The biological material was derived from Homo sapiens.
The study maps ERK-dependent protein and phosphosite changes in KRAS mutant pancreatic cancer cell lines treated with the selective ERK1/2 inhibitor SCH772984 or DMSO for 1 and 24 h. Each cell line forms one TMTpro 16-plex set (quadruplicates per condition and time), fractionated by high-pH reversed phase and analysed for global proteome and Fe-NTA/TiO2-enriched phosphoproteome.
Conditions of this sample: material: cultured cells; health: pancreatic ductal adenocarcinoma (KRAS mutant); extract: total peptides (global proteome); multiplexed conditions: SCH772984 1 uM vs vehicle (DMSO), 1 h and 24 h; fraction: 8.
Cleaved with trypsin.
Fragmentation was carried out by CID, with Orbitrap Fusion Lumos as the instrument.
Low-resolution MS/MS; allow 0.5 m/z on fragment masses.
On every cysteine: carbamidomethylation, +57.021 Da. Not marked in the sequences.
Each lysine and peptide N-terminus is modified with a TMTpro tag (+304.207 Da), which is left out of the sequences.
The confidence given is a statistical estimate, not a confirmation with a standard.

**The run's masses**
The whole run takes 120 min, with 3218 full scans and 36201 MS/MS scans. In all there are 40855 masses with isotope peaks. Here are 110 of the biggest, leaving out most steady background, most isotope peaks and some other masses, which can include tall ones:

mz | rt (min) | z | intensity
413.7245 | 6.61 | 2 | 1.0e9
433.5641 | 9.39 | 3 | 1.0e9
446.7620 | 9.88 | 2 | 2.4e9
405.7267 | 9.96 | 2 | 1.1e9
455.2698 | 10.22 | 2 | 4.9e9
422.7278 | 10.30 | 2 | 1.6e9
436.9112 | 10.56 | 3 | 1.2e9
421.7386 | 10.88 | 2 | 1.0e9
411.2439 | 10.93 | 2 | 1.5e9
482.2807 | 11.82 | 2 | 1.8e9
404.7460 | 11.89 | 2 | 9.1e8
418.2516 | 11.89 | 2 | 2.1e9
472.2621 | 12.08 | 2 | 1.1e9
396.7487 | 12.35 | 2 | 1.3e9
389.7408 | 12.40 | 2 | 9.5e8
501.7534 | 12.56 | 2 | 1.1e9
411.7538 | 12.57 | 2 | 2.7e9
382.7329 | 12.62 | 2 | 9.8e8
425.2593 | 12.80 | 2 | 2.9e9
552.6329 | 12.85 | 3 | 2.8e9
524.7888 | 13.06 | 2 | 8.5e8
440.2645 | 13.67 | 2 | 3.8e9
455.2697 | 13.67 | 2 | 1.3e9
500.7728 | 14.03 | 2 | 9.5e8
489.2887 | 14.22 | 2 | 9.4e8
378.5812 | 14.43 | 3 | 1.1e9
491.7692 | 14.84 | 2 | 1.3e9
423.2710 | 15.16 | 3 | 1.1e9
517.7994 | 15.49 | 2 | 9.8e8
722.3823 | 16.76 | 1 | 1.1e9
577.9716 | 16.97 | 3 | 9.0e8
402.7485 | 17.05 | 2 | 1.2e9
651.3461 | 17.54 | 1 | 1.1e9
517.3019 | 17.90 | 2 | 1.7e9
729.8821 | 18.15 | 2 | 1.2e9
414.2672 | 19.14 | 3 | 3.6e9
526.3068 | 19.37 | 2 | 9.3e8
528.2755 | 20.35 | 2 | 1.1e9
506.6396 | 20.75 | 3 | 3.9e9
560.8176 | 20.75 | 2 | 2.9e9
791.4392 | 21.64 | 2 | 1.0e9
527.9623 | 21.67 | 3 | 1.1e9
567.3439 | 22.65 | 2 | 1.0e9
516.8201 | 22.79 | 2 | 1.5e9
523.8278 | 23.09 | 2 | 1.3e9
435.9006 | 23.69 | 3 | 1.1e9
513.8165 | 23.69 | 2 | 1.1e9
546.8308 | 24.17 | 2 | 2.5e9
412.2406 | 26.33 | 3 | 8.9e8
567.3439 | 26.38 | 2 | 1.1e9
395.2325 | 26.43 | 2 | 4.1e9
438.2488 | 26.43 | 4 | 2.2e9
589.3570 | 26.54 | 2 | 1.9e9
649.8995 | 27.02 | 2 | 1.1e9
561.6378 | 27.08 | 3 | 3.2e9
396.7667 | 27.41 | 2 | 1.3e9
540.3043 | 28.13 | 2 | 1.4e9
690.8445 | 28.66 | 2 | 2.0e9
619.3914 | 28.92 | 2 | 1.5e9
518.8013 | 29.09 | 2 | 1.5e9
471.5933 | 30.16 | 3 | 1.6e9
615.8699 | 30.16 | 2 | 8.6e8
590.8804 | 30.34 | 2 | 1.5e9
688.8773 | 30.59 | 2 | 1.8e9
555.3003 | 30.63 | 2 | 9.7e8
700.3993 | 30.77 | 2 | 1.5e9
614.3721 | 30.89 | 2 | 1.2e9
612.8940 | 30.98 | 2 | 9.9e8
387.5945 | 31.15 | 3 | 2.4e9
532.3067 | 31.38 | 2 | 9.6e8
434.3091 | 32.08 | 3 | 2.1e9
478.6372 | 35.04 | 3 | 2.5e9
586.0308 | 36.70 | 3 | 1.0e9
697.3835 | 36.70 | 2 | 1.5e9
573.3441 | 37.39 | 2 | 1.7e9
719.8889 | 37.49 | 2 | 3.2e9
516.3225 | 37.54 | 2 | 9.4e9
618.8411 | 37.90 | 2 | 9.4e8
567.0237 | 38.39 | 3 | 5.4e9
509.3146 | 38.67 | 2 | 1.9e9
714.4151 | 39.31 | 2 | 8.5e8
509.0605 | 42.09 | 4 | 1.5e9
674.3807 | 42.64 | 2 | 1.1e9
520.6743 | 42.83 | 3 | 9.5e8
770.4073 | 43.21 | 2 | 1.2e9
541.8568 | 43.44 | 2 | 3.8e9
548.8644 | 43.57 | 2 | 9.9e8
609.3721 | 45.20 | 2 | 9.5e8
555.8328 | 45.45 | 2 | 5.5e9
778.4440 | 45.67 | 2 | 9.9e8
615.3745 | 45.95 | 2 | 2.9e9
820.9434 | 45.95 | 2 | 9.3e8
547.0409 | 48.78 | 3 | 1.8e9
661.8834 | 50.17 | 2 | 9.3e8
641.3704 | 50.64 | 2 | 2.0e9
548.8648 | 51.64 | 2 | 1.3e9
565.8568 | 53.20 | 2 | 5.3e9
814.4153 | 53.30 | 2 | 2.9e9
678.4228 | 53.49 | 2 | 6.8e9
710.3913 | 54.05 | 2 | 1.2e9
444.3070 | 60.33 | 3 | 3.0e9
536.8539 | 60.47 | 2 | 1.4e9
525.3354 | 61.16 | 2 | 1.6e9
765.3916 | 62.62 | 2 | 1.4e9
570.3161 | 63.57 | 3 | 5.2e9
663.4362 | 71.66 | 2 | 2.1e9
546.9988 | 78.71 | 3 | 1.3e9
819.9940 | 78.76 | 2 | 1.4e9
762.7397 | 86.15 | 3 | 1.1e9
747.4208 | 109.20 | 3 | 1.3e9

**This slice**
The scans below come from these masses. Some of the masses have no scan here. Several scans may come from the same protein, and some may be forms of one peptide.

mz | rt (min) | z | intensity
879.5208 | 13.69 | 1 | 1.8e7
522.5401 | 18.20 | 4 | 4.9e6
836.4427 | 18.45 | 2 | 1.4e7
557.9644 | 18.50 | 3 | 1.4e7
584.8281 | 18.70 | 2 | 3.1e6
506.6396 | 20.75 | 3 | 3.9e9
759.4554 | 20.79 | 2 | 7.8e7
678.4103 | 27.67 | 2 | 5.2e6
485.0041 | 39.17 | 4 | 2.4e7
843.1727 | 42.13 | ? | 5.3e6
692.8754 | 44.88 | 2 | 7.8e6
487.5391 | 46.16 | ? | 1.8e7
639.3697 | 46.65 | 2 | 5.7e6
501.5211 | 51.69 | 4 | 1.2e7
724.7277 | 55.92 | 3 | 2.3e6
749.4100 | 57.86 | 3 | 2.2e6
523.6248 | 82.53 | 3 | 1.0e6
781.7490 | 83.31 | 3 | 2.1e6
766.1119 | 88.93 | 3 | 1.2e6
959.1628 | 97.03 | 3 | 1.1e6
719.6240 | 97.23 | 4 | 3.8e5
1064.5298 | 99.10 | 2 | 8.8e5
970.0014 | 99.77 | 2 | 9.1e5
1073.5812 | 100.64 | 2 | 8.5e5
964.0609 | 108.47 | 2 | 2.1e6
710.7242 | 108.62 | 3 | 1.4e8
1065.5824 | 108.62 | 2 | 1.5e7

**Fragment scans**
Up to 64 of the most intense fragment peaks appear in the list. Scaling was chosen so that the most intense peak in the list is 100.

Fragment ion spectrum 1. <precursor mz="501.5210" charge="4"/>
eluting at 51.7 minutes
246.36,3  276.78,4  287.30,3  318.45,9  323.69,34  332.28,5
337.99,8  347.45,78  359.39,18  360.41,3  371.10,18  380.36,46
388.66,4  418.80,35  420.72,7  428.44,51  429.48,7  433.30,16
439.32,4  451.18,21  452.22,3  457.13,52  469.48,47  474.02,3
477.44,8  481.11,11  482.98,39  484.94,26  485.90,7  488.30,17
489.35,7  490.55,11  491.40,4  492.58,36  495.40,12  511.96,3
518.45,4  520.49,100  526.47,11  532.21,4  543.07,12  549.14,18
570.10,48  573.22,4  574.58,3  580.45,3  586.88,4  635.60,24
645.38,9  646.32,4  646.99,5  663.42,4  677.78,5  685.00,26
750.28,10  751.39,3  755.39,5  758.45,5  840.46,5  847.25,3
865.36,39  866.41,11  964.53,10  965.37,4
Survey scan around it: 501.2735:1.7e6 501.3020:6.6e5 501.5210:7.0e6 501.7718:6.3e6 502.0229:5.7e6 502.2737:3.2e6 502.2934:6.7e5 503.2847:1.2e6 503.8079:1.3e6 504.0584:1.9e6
Peak assignments: 246.36 y2; 318.45 y5^2+; 347.45 b7^3+; 359.39 y3; 360.41 y3 13C; 380.36 b8^3+; 418.80 b9^3+; 428.44 b5^2+; 433.30 y7^2+ or a1; 457.13 b10^3+; 482.98 y8^2+; 484.94 b6^2+; 488.30 y4; 489.35 y4 13C; 490.55 a2 or y13-NH3^3+; 520.49 b7^2+; 549.14 b12^3+; 570.10 b8^2+; 635.60 y5; 685.00 b10^2+; 750.28 y6; 751.39 y6 13C; 758.45 b11^2+; 865.36 y7; 866.41 y7 13C; 964.53 y8; 965.37 y8 13C
Candidate: RGEAHLAVN[Deamidated]DFELAR [95%]

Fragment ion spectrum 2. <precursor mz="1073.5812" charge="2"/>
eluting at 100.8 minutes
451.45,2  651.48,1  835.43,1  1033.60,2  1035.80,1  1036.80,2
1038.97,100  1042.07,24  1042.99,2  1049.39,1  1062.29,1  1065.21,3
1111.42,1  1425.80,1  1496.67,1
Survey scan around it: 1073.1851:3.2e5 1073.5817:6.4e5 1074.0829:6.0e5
Peak assignments: 451.45 y1; 651.48 y3
Candidate: DLNSDM[Oxidation]DSILASLK [90%]

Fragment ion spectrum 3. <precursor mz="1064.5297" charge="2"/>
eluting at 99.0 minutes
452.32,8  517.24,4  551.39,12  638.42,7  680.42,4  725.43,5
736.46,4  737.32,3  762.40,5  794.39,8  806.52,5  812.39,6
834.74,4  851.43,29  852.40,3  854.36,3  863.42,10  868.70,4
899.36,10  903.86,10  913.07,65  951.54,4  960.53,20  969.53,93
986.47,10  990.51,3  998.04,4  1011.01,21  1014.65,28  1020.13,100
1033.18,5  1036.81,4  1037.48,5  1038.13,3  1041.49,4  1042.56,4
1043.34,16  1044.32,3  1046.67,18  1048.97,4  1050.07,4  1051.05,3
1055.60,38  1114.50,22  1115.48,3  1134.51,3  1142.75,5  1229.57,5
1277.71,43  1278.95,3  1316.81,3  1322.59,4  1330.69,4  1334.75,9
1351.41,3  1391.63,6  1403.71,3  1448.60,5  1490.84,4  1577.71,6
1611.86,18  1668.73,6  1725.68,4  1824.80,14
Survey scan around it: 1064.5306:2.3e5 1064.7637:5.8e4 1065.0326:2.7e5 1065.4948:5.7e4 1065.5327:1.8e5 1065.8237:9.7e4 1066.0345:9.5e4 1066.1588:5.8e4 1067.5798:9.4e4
Peak assignments: 452.32 b1; 517.24 y6; 551.39 b2; 638.42 b3; 680.42 y7; 725.43 b4; 812.39 b5; 851.43 y10; 852.40 y10 13C; 899.36 b6; 986.47 b7; 1014.65 y11; 1043.34 b8; 1044.32 b8 13C; 1055.60 precursor-H2O^2+; 1114.50 b9; 1115.48 b9 13C; 1229.57 y14; 1277.71 b10; 1334.75 b11; 1391.63 b12; 1403.71 y16; 1448.60 b13; 1490.84 y17; 1577.71 y18; 1611.86 b14; 1668.73 b15; 1725.68 b16; 1824.80 b17
Candidate: FVSSSSSGAYGGGYGGVLTA [99%]

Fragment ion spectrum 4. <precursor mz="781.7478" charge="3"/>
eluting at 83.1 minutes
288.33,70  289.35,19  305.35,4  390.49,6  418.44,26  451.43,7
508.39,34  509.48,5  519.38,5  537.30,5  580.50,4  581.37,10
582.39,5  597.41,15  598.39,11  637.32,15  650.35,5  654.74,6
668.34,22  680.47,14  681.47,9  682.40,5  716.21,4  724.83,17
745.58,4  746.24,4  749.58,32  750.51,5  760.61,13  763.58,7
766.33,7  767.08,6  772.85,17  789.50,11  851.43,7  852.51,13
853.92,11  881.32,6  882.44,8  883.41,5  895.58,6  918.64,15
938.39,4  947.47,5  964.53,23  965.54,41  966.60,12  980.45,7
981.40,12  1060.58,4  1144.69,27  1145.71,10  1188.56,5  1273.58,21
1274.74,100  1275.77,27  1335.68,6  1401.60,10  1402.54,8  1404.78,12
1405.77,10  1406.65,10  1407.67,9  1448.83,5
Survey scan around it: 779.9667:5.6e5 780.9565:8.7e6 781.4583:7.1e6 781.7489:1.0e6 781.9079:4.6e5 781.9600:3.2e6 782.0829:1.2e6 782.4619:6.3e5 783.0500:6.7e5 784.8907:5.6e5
Peak assignments: 390.49 a1; 418.44 b1; 451.43 y1; 508.39 y2; 509.48 y2 13C; 637.32 y3; 668.34 b9^2+; 716.21 b10-H2O^2+; 724.83 b10^2+; 749.58 y4-NH3; 750.51 y4-NH3 13C; 760.61 b4; 766.33 y4; 789.50 b11^2+ or a5; 853.92 b12^2+; 895.58 y5; 918.64 b13^2+; 1060.58 b7; 1188.56 b8; 1335.68 b9; 1448.83 b10
Candidate: LQDVGNEQFLEEEGK [90%]

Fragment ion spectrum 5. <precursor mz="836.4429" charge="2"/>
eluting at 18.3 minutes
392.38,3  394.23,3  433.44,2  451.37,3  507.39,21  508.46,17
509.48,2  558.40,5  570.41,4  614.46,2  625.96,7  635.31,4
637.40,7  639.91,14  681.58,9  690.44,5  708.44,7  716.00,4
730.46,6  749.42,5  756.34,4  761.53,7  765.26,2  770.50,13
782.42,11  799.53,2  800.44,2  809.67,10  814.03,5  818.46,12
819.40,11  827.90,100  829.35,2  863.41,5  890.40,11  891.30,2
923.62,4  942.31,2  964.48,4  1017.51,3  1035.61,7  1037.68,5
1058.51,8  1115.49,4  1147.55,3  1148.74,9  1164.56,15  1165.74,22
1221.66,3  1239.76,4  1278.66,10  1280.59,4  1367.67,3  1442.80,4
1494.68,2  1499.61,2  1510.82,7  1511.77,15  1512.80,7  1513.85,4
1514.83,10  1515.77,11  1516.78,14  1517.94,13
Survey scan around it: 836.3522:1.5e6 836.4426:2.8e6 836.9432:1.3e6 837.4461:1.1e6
Peak assignments: 392.38 b1; 433.44 y1-H2O; 451.37 y1; 507.39 b2; 635.31 b3; 637.40 y3; 690.44 y4-H2O; 708.44 y4; 749.42 b4; 809.67 y5; 827.90 precursor-H2O^2+; 863.41 b5; 923.62 y6; 964.48 b6; 1017.51 b7-H2O; 1035.61 b7; 1037.68 y7; 1148.74 y8-NH3; 1164.56 b8; 1165.74 y8; 1221.66 b9
Candidate: SDQNNTAEGK [99%]

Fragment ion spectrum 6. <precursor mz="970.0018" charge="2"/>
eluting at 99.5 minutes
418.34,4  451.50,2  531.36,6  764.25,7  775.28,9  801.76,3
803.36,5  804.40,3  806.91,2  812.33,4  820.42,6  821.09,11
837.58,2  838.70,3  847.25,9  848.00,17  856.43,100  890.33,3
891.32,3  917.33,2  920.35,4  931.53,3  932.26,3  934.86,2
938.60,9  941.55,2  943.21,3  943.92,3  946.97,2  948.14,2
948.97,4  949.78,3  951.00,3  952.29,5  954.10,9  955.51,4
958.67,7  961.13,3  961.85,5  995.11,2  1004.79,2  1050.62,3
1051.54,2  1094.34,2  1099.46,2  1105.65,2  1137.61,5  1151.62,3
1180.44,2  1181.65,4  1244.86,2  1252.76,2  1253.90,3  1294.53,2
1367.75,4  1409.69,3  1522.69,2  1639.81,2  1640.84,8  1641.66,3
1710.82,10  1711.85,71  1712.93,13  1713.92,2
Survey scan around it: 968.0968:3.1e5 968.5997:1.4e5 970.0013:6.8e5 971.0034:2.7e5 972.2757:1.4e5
Peak assignments: 418.34 b1; 531.36 b2; 775.28 a5; 803.36 b5; 804.40 b5 13C; 890.33 b6; 961.13 precursor-H2O^2+; 1050.62 b7; 1051.54 b7 13C; 1151.62 b8; 1252.76 b9; 1639.81 b12; 1710.82 b13
Candidate: IISNASCTTNCLAPL [85%]

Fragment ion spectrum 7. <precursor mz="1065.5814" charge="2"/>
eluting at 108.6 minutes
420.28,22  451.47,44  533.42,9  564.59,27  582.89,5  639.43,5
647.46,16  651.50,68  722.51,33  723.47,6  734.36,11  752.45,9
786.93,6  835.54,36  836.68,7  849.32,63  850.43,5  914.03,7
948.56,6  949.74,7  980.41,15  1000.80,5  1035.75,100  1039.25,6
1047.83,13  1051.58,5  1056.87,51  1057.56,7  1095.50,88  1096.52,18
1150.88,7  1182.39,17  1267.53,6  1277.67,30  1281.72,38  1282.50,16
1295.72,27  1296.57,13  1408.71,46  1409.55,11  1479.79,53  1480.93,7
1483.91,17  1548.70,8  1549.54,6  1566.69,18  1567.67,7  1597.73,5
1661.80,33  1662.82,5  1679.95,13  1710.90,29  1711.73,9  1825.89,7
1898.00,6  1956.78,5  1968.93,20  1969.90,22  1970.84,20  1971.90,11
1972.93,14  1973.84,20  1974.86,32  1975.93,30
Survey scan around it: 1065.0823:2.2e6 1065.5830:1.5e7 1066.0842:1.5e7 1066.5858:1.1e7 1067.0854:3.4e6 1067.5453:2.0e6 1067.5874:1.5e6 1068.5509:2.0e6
Peak assignments: 420.28 b1; 451.47 y1; 533.42 b2; 564.59 y2; 647.46 b3; 651.50 y3; 722.51 y4; 723.47 y4 13C; 734.36 b4; 835.54 y5; 836.68 y5 13C; 849.32 b5; 850.43 b5 13C; 948.56 y6; 980.41 b6; 1035.75 y7; 1056.87 precursor-H2O^2+; 1095.50 b7; 1096.52 b7 13C; 1150.88 y8; 1182.39 b8; 1267.53 a9; 1277.67 b9-H2O; 1281.72 y9; 1295.72 b9; 1296.57 b9 13C; 1408.71 b10; 1409.55 b10 13C; 1479.79 b11; 1480.93 b11 13C; 1483.91 y11; 1548.70 b12-H2O; 1549.54 b12-H2O 13C; 1566.69 b12; 1567.67 b12 13C; 1597.73 y12; 1661.80 b13-H2O; 1679.95 b13; 1710.90 y13; 1711.73 y13 13C
Candidate: DLNSDMDSILASLK [99%]

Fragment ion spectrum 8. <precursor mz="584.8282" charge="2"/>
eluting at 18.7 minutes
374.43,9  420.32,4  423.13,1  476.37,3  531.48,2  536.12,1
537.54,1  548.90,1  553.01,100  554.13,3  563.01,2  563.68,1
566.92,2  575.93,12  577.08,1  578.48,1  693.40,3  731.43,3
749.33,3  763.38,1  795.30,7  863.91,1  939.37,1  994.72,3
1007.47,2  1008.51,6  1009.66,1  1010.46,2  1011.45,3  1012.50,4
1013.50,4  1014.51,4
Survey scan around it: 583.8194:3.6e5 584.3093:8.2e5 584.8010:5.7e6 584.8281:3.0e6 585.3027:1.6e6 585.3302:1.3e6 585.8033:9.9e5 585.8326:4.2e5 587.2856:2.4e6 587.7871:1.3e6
Peak assignments: 476.37 y4; 575.93 precursor-H2O^2+; 693.40 b4; 994.72 b7
Candidate: TASETSLR [90%]

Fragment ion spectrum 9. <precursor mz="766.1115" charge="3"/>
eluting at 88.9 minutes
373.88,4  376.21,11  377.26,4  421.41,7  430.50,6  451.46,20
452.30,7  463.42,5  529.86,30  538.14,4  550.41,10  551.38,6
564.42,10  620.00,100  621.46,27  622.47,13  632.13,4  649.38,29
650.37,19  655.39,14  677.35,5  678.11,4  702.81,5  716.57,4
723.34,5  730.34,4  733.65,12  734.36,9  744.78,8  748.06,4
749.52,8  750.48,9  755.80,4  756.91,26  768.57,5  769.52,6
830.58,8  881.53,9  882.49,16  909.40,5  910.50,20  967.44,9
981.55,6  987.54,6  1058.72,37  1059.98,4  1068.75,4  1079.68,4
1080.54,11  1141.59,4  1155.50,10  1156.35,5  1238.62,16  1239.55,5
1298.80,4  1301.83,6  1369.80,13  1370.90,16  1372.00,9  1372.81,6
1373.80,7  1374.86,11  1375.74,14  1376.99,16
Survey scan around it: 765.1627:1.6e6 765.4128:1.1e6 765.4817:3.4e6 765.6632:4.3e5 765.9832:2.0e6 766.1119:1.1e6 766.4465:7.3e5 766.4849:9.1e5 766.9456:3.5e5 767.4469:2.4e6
Peak assignments: 376.21 a1; 529.86 b7^2+; 620.00 y12^2+; 655.39 y13^2+; 734.36 b11^2+; 769.52 b12^2+; 830.58 y8; 881.53 y17-H2O^2+; 987.54 b6; 1058.72 b7; 1141.59 y11; 1155.50 b8; 1156.35 b8 13C; 1238.62 y12; 1239.55 y12 13C
Candidate: VIQTLQAPPDVAPTSVTVR [60%]

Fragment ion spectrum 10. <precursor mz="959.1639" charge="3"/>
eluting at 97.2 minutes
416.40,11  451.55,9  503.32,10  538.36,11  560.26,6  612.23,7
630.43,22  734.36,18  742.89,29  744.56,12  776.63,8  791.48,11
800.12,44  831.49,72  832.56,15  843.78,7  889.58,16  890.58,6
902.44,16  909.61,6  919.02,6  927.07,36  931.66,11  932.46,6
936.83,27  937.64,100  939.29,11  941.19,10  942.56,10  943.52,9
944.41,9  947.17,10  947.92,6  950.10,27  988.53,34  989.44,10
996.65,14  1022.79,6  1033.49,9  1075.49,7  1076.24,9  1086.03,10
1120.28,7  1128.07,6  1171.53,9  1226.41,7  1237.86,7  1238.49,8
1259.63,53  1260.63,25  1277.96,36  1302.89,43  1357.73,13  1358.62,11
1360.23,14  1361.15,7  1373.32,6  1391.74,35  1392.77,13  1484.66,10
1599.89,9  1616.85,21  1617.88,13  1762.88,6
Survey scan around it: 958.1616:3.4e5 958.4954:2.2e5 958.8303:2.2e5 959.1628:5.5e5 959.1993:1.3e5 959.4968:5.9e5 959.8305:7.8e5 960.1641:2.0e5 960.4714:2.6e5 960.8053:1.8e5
Peak assignments: 416.40 y7^2+; 503.32 b2; 538.36 y4; 630.43 y11^2+; 734.36 y6; 742.89 y13^2+; 776.63 b4; 800.12 y14^2+; 831.49 y7; 832.56 y7 13C; 889.58 b5; 890.58 b5 13C; 902.44 y8; 988.53 b6; 989.44 b6 13C; 1033.49 y9; 1075.49 b7; 1120.28 b18^2+; 1259.63 y11; 1260.63 y11 13C; 1302.89 b21^2+; 1391.74 b10; 1392.77 b10 13C; 1484.66 y13; 1616.85 b12; 1617.88 b12 13C
Candidate: VVSWLVSSDNPQPEMAPPVHEPR [99%]

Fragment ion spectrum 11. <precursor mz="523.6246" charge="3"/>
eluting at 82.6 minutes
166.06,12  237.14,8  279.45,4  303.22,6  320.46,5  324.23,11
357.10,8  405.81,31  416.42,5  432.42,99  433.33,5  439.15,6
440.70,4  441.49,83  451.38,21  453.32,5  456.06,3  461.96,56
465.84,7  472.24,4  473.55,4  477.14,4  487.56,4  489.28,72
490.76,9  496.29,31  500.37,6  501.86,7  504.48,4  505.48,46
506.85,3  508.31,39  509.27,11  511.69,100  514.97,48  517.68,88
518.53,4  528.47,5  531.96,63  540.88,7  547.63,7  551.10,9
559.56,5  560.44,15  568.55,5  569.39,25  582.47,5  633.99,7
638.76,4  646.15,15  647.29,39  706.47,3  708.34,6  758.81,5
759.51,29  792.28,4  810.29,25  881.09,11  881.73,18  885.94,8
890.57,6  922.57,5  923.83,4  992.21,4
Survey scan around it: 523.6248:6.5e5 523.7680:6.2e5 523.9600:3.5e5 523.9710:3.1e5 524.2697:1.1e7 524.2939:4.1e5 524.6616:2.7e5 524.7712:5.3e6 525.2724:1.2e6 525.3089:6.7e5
Peak assignments: 303.22 y2; 324.23 y6^2+; 405.81 y7^2+; 432.42 y3; 433.33 y3 13C; 461.96 b5^2+; 472.24 y4-NH3; 489.28 y4; 496.29 b6-H2O^2+; 505.48 b6^2+; 517.68 precursor-H2O^3+; 531.96 b7-H2O^2+; 540.88 b7^2+; 560.44 y5 or b8-H2O^2+; 569.39 b8^2+; 633.99 b9^2+; 647.29 y6; 759.51 b4; 810.29 y7; 922.57 b5
Candidate: LLDLYSAGEQR [99%]

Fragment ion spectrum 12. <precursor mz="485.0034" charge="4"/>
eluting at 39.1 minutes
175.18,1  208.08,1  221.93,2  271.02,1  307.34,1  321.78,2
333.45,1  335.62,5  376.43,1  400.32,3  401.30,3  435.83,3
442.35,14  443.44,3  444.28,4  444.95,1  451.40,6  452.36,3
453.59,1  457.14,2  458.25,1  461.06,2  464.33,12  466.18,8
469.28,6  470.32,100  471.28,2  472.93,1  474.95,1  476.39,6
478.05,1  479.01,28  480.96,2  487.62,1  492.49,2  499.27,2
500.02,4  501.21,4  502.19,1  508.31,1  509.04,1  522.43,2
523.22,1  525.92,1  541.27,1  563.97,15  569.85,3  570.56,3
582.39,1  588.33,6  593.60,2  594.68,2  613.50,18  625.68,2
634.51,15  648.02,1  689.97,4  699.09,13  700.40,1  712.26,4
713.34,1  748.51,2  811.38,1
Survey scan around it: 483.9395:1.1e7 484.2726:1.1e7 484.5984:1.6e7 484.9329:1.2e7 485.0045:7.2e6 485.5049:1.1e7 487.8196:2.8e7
Peak assignments: 221.93 b1^2+; 400.32 b4^2+; 435.83 b5^2+; 442.35 b1; 443.44 b1 13C; 470.32 y7^2+; 476.39 y3; 500.02 b6^2+; 563.97 b7^2+; 569.85 y9^2+; 613.50 y4 or b8^2+; 634.51 y10^2+; 699.09 y11^2+; 748.51 y12^2+
Candidate: HVEEAQQVVHWDR [99%]

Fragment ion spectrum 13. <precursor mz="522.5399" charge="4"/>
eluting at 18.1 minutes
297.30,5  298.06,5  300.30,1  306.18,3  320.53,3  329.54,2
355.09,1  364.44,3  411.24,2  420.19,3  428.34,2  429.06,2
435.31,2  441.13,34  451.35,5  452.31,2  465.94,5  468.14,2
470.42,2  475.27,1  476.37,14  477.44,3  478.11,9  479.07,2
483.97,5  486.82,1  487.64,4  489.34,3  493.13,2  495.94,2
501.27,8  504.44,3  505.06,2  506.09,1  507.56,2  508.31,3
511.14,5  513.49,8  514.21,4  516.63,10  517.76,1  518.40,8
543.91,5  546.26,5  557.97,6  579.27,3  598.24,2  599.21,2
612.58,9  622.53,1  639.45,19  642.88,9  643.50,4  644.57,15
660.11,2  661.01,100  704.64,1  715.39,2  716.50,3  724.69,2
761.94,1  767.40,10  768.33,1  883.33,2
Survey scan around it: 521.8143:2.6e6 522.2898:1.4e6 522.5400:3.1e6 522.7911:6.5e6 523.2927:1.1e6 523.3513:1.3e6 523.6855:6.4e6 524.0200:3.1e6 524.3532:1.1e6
Peak assignments: 441.13 y11^3+; 451.35 y1; 465.94 y8^2+; 476.37 b2; 477.44 b2 13C; 501.27 b6^2+; 508.31 y2; 543.91 y9^2+; 612.58 y10^2+; 639.45 b3; 661.01 y11^2+; 767.40 b4; 768.33 b4 13C
Candidate: NGYQPHRPPGGGGGK [99%]

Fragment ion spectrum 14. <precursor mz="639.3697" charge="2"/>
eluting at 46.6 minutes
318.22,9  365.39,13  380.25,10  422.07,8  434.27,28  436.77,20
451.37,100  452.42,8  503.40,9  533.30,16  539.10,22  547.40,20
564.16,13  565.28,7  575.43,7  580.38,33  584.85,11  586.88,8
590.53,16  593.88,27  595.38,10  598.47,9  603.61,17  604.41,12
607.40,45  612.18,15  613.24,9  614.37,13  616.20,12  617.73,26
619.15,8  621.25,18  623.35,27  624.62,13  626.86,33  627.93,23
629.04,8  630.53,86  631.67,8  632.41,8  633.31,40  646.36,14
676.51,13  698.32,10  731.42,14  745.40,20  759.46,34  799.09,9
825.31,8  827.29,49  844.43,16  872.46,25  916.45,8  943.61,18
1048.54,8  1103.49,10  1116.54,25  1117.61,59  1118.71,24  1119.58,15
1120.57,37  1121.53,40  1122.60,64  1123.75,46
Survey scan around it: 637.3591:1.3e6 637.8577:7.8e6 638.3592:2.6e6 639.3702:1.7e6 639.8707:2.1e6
Peak assignments: 533.30 b3; 630.53 precursor-H2O^2+; 632.41 y5; 646.36 b4; 745.40 y6; 759.46 b5; 872.46 b6; 916.45 y8; 943.61 b7; 1103.49 b8
Candidate: GGNIILACR [99%]

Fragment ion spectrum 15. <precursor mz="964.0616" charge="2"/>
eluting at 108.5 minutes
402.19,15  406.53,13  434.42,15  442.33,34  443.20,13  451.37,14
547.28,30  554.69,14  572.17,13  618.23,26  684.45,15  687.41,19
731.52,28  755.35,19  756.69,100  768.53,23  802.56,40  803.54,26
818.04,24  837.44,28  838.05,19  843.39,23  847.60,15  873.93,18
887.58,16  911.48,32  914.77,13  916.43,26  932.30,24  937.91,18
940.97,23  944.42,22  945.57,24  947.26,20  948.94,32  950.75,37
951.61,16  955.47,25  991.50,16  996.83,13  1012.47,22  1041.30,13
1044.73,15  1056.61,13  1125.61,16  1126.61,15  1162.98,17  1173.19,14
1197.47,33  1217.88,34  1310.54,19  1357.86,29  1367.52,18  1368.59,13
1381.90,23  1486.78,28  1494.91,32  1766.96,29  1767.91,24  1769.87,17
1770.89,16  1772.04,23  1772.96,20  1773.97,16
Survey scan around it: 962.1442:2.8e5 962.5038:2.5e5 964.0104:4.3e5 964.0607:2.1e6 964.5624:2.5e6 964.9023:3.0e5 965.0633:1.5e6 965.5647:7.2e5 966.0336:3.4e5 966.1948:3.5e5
Peak assignments: 434.42 b1; 442.33 y4; 443.20 y4 13C; 547.28 b2; 684.45 y6; 731.52 b4; 755.35 y7; 802.56 b5; 803.54 b5 13C; 887.58 a6; 1012.47 y9; 1125.61 y10; 1126.61 y10 13C
Candidate: ELALALQEALEPAVR [99%]

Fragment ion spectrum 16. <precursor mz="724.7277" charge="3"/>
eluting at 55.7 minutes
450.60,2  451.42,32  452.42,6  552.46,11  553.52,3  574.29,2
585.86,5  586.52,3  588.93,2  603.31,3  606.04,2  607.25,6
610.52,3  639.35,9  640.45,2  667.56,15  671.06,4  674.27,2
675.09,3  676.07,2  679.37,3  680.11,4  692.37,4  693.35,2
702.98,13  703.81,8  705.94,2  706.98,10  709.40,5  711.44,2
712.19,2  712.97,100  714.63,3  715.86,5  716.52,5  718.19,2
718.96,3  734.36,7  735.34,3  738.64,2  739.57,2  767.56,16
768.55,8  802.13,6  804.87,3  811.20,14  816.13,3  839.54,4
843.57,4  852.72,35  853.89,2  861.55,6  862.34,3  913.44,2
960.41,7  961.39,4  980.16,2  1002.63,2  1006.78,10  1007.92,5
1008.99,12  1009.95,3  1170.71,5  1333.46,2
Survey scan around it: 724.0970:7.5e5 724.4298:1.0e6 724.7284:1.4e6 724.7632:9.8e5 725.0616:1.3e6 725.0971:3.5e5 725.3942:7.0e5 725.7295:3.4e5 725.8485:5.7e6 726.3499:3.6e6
Peak assignments: 451.42 y1; 452.42 y1 13C; 552.46 y2; 553.52 y2 13C; 585.86 b8^2+; 639.35 y3; 640.45 y3 13C; 667.56 b9^2+; 702.98 b10^2+; 716.52 b4-H2O; 767.56 b11^2+; 811.20 b12^2+; 839.54 y5; 852.72 b13-H2O^2+; 1002.63 y6; 1170.71 b8
Candidate: EATQPEPIYAESTK [99%]

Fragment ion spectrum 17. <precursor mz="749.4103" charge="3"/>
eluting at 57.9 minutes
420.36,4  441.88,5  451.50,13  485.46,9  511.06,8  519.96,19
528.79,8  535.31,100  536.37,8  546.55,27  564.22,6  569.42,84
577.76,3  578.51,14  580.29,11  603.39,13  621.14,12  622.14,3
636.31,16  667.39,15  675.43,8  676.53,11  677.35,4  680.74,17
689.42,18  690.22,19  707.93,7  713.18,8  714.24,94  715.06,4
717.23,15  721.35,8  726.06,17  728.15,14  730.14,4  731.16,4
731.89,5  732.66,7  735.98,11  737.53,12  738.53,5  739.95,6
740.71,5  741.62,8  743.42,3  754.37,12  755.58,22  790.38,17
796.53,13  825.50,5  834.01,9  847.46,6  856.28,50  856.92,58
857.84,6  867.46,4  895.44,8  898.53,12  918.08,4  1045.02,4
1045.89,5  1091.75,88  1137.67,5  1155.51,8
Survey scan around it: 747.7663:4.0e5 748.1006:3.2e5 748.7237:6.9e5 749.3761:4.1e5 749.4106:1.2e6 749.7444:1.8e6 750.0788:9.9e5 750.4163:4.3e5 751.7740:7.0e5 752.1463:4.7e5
Peak assignments: 420.36 b1; 441.88 b5^2+; 451.50 y1; 485.46 b6^2+; 519.96 b7-H2O^2+; 528.79 b7^2+; 535.31 b2; 536.37 b2 13C; 546.55 y7^2+; 569.42 b8-H2O^2+; 578.51 b8^2+; 667.39 y3; 676.53 b10^2+; 726.06 b11^2+; 790.38 b12^2+; 796.53 y4; 834.01 b13^2+; 856.92 y13^2+; 895.44 y5; 898.53 b14^2+; 1091.75 y7; 1137.67 b8-H2O
Candidate: DDPHLSSVPVVESEK [99%]

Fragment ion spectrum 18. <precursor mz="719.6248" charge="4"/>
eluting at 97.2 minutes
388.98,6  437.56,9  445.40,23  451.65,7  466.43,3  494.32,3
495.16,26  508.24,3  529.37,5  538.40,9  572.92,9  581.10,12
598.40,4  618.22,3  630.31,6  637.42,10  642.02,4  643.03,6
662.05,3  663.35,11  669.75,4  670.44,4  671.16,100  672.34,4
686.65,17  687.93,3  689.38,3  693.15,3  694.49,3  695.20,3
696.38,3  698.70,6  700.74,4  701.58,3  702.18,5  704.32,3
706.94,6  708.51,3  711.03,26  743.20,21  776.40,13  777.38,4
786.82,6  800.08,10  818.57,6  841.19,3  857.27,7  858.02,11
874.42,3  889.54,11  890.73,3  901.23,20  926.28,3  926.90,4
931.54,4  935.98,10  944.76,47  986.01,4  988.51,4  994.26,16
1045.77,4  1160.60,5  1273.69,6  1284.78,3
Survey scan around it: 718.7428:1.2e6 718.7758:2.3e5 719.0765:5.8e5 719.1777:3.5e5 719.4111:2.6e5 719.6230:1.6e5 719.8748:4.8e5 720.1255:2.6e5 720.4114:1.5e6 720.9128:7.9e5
The same neutral mass as scan 10, at another charge and at about the same time. The peaks in common include scan 10's b4, b5, b6, y4 and y13^2+.
Peak assignments: 445.40 b5^2+; 538.40 y4; 637.42 y5; 663.35 y18^3+; 694.49 y12^2+; 743.20 y13^2+; 776.40 b4; 777.38 b4 13C; 800.08 y14^2+ or b12-H2O^2+; 889.54 b5; 890.73 b5 13C; 901.23 y16^2+; 944.76 y17^2+; 988.51 b6; 994.26 y18^2+
Candidate: VVSWLVSSDNPQPEMAPPVHEPR [99%]

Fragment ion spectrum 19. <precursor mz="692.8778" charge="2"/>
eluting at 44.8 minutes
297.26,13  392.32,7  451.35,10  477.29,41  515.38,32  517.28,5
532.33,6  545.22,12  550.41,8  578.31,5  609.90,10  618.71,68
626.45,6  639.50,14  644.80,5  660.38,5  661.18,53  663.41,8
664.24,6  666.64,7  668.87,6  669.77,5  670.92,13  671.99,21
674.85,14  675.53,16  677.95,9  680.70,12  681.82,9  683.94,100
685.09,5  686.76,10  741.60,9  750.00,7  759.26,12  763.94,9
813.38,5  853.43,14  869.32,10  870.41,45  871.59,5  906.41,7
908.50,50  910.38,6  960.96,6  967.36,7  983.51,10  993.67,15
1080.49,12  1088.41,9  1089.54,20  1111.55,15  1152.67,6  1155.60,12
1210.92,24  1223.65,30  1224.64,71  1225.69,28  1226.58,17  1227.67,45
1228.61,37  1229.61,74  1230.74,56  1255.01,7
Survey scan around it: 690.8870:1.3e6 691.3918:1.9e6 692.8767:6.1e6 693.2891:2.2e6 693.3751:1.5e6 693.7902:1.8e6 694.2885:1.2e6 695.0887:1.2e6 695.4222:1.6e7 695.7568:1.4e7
Peak assignments: 392.32 b1; 451.35 a2; 532.33 y6; 626.45 b3; 683.94 precursor-H2O^2+; 759.26 y9; 853.43 b6; 906.41 y10; 910.38 b7; 993.67 y11; 1111.55 b10; 1210.92 b11
Candidate: SSFGGLGGGSVR [99%]

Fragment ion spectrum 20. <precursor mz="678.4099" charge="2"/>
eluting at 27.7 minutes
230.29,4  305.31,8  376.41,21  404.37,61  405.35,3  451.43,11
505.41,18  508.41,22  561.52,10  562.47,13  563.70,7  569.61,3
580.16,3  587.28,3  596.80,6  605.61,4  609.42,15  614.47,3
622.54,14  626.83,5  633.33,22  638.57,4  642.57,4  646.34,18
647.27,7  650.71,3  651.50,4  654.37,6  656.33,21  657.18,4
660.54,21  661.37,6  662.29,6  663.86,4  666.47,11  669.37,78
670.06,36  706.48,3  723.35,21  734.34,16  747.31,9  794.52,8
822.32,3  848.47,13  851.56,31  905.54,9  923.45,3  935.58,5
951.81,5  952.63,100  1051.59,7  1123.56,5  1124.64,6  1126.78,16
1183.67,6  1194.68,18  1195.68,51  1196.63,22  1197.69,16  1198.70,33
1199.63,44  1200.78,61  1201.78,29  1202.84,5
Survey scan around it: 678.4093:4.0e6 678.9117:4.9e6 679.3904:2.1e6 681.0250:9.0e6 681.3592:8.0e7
Peak assignments: 376.41 a1; 404.37 b1; 405.35 b1 13C; 451.43 y1; 505.41 b2; 508.41 y2; 562.47 b3; 609.42 y3; 633.33 b4; 669.37 precursor-H2O^2+; 706.48 y4-NH3; 723.35 y4; 794.52 y5; 848.47 b6; 851.56 y6; 905.54 b7; 935.58 y7-NH3; 952.63 y7
Candidate: VTGANTGK [99%]

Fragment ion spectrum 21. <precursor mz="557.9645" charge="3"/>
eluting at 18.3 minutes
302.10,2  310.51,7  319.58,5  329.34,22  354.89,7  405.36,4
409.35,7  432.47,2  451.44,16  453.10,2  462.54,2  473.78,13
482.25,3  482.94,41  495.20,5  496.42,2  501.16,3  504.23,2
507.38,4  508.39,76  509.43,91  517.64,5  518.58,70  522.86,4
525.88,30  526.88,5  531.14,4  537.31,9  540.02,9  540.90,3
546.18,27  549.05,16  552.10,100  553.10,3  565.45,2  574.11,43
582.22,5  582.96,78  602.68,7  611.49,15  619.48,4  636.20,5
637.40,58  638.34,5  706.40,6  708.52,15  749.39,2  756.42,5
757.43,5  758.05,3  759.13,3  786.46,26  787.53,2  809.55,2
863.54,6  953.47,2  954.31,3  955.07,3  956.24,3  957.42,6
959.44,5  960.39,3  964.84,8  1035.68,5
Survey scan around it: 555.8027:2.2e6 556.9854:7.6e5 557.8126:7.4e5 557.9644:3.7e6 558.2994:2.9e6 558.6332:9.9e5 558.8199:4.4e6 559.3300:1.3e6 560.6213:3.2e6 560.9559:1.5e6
The same neutral mass as scan 5, at another charge and at about the same time. The peaks in common include that scan's b2, b4, b5, b7, y1, y3, y4 and y5.
Peak assignments: 405.36 y5^2+; 451.44 y1; 462.54 y6^2+; 473.78 b6-H2O^2+; 482.94 b6^2+; 507.38 b2; 508.39 y2; 509.43 b7-H2O^2+; 518.58 b7^2+; 552.10 precursor-H2O^3+; 574.11 b8-H2O^2+; 582.96 b8^2+; 611.49 b9^2+; 619.48 y3-H2O; 637.40 y3; 638.34 y3 13C; 708.52 y4; 749.39 b4; 809.55 y5; 863.54 b5; 1035.68 b7
Candidate: SDQNNTAEGK [99%]

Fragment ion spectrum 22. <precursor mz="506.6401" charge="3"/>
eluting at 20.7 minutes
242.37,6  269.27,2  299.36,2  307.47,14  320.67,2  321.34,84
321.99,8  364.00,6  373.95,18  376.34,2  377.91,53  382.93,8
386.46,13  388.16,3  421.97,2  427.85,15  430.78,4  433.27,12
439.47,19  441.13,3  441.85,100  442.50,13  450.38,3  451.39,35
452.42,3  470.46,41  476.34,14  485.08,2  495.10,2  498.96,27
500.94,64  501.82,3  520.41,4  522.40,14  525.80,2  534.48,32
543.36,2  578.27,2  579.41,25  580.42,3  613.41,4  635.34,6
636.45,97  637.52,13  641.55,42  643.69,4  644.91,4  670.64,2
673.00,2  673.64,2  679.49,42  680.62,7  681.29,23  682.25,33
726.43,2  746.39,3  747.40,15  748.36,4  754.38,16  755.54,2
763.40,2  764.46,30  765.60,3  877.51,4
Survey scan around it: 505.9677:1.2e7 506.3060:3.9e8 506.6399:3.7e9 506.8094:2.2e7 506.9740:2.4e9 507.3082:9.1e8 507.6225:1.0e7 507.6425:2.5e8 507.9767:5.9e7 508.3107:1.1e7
Peak assignments: 321.34 b4^2+; 376.34 b1; 377.91 b5^2+; 382.93 y5^2+; 433.27 b2; 439.47 y6^2+; 441.85 b6^2+; 451.39 y1; 452.42 y1 13C; 470.46 b7^2+; 476.34 a3; 498.96 b8^2+; 500.94 precursor-H2O^3+; 522.40 y2; 534.48 b9^2+; 579.41 y3; 580.42 y3 13C; 613.41 a4; 636.45 y4; 637.52 y4 13C; 641.55 b4; 754.38 b5; 755.54 b5 13C; 764.46 y5; 765.60 y5 13C; 877.51 y6
Candidate: AGAHLQGGAK [99%]

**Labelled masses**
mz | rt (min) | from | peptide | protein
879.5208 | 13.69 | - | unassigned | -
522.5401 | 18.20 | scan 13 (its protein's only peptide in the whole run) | NGYQPHRPPGGGGGK | MEPCE (rests on one peptide)
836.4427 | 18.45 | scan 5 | SDQNNTAEGK | THUMPD1
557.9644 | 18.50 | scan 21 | SDQNNTAEGK | THUMPD1
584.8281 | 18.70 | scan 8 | TASETSLR | SDK1
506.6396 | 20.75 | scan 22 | AGAHLQGGAK | GAPDH
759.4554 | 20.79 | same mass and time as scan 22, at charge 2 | AGAHLQGGAK | GAPDH
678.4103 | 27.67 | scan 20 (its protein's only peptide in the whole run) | VTGANTGK | RPS6KB1 (rests on one peptide)
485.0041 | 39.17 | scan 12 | HVEEAQQVVHWDR | MXRA8
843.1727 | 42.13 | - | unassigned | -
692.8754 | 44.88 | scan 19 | SSFGGLGGGSVR | KRT19 (or a close relative)
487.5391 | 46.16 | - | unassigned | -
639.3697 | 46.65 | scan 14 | GGNIILACR | RDH13
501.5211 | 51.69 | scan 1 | RGEAHLAVN[Deamidated]DFELAR | FKBP4
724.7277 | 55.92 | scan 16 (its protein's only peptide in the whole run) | EATQPEPIYAESTK | PRAG1 (rests on one peptide)
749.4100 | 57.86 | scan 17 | DDPHLSSVPVVESEK | CWC27
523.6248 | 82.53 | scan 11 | LLDLYSAGEQR | MXRA8
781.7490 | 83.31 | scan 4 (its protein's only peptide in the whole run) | LQDVGNEQFLEEEGK | THNSL1 (rests on one peptide)
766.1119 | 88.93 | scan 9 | VIQTLQAPPDVAPTSVTVR (uncertain) | SDK1, if the peptide is right
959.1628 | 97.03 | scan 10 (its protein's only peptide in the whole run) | VVSWLVSSDNPQPEMAPPVHEPR | DVL2 (rests on one peptide)
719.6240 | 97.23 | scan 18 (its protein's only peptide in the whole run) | VVSWLVSSDNPQPEMAPPVHEPR | DVL2 (rests on one peptide)
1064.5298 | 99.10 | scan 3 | FVSSSSSGAYGGGYGGVLTA | KRT19 (or a close relative)
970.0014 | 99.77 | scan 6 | IISNASCTTNCLAPL | GAPDH
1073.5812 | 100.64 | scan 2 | DLNSDM[Oxidation]DSILASLK | HADHA
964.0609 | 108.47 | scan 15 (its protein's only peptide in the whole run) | ELALALQEALEPAVR | EXOSC6 (rests on one peptide)
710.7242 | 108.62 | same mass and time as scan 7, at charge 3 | DLNSDMDSILASLK | HADHA
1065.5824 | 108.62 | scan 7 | DLNSDMDSILASLK | HADHA

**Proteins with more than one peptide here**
- Scans 3 and 19: 2 peptides of Keratin, type I cytoskeletal 19 (KRT19, P08727). These scans cover residues 13-24 and 52-71 of its 400 residues.
- Scans 6 and 22: 2 peptides of Glyceraldehyde-3-phosphate dehydrogenase (GAPDH, P04406). These scans cover residues 108-117 and 146-160 of its 335 residues.
- Scans 11 and 12: 2 peptides of Matrix remodeling-associated protein 8 (MXRA8, Q9BRK3). These scans cover residues 88-98 and 197-209 of its 442 residues.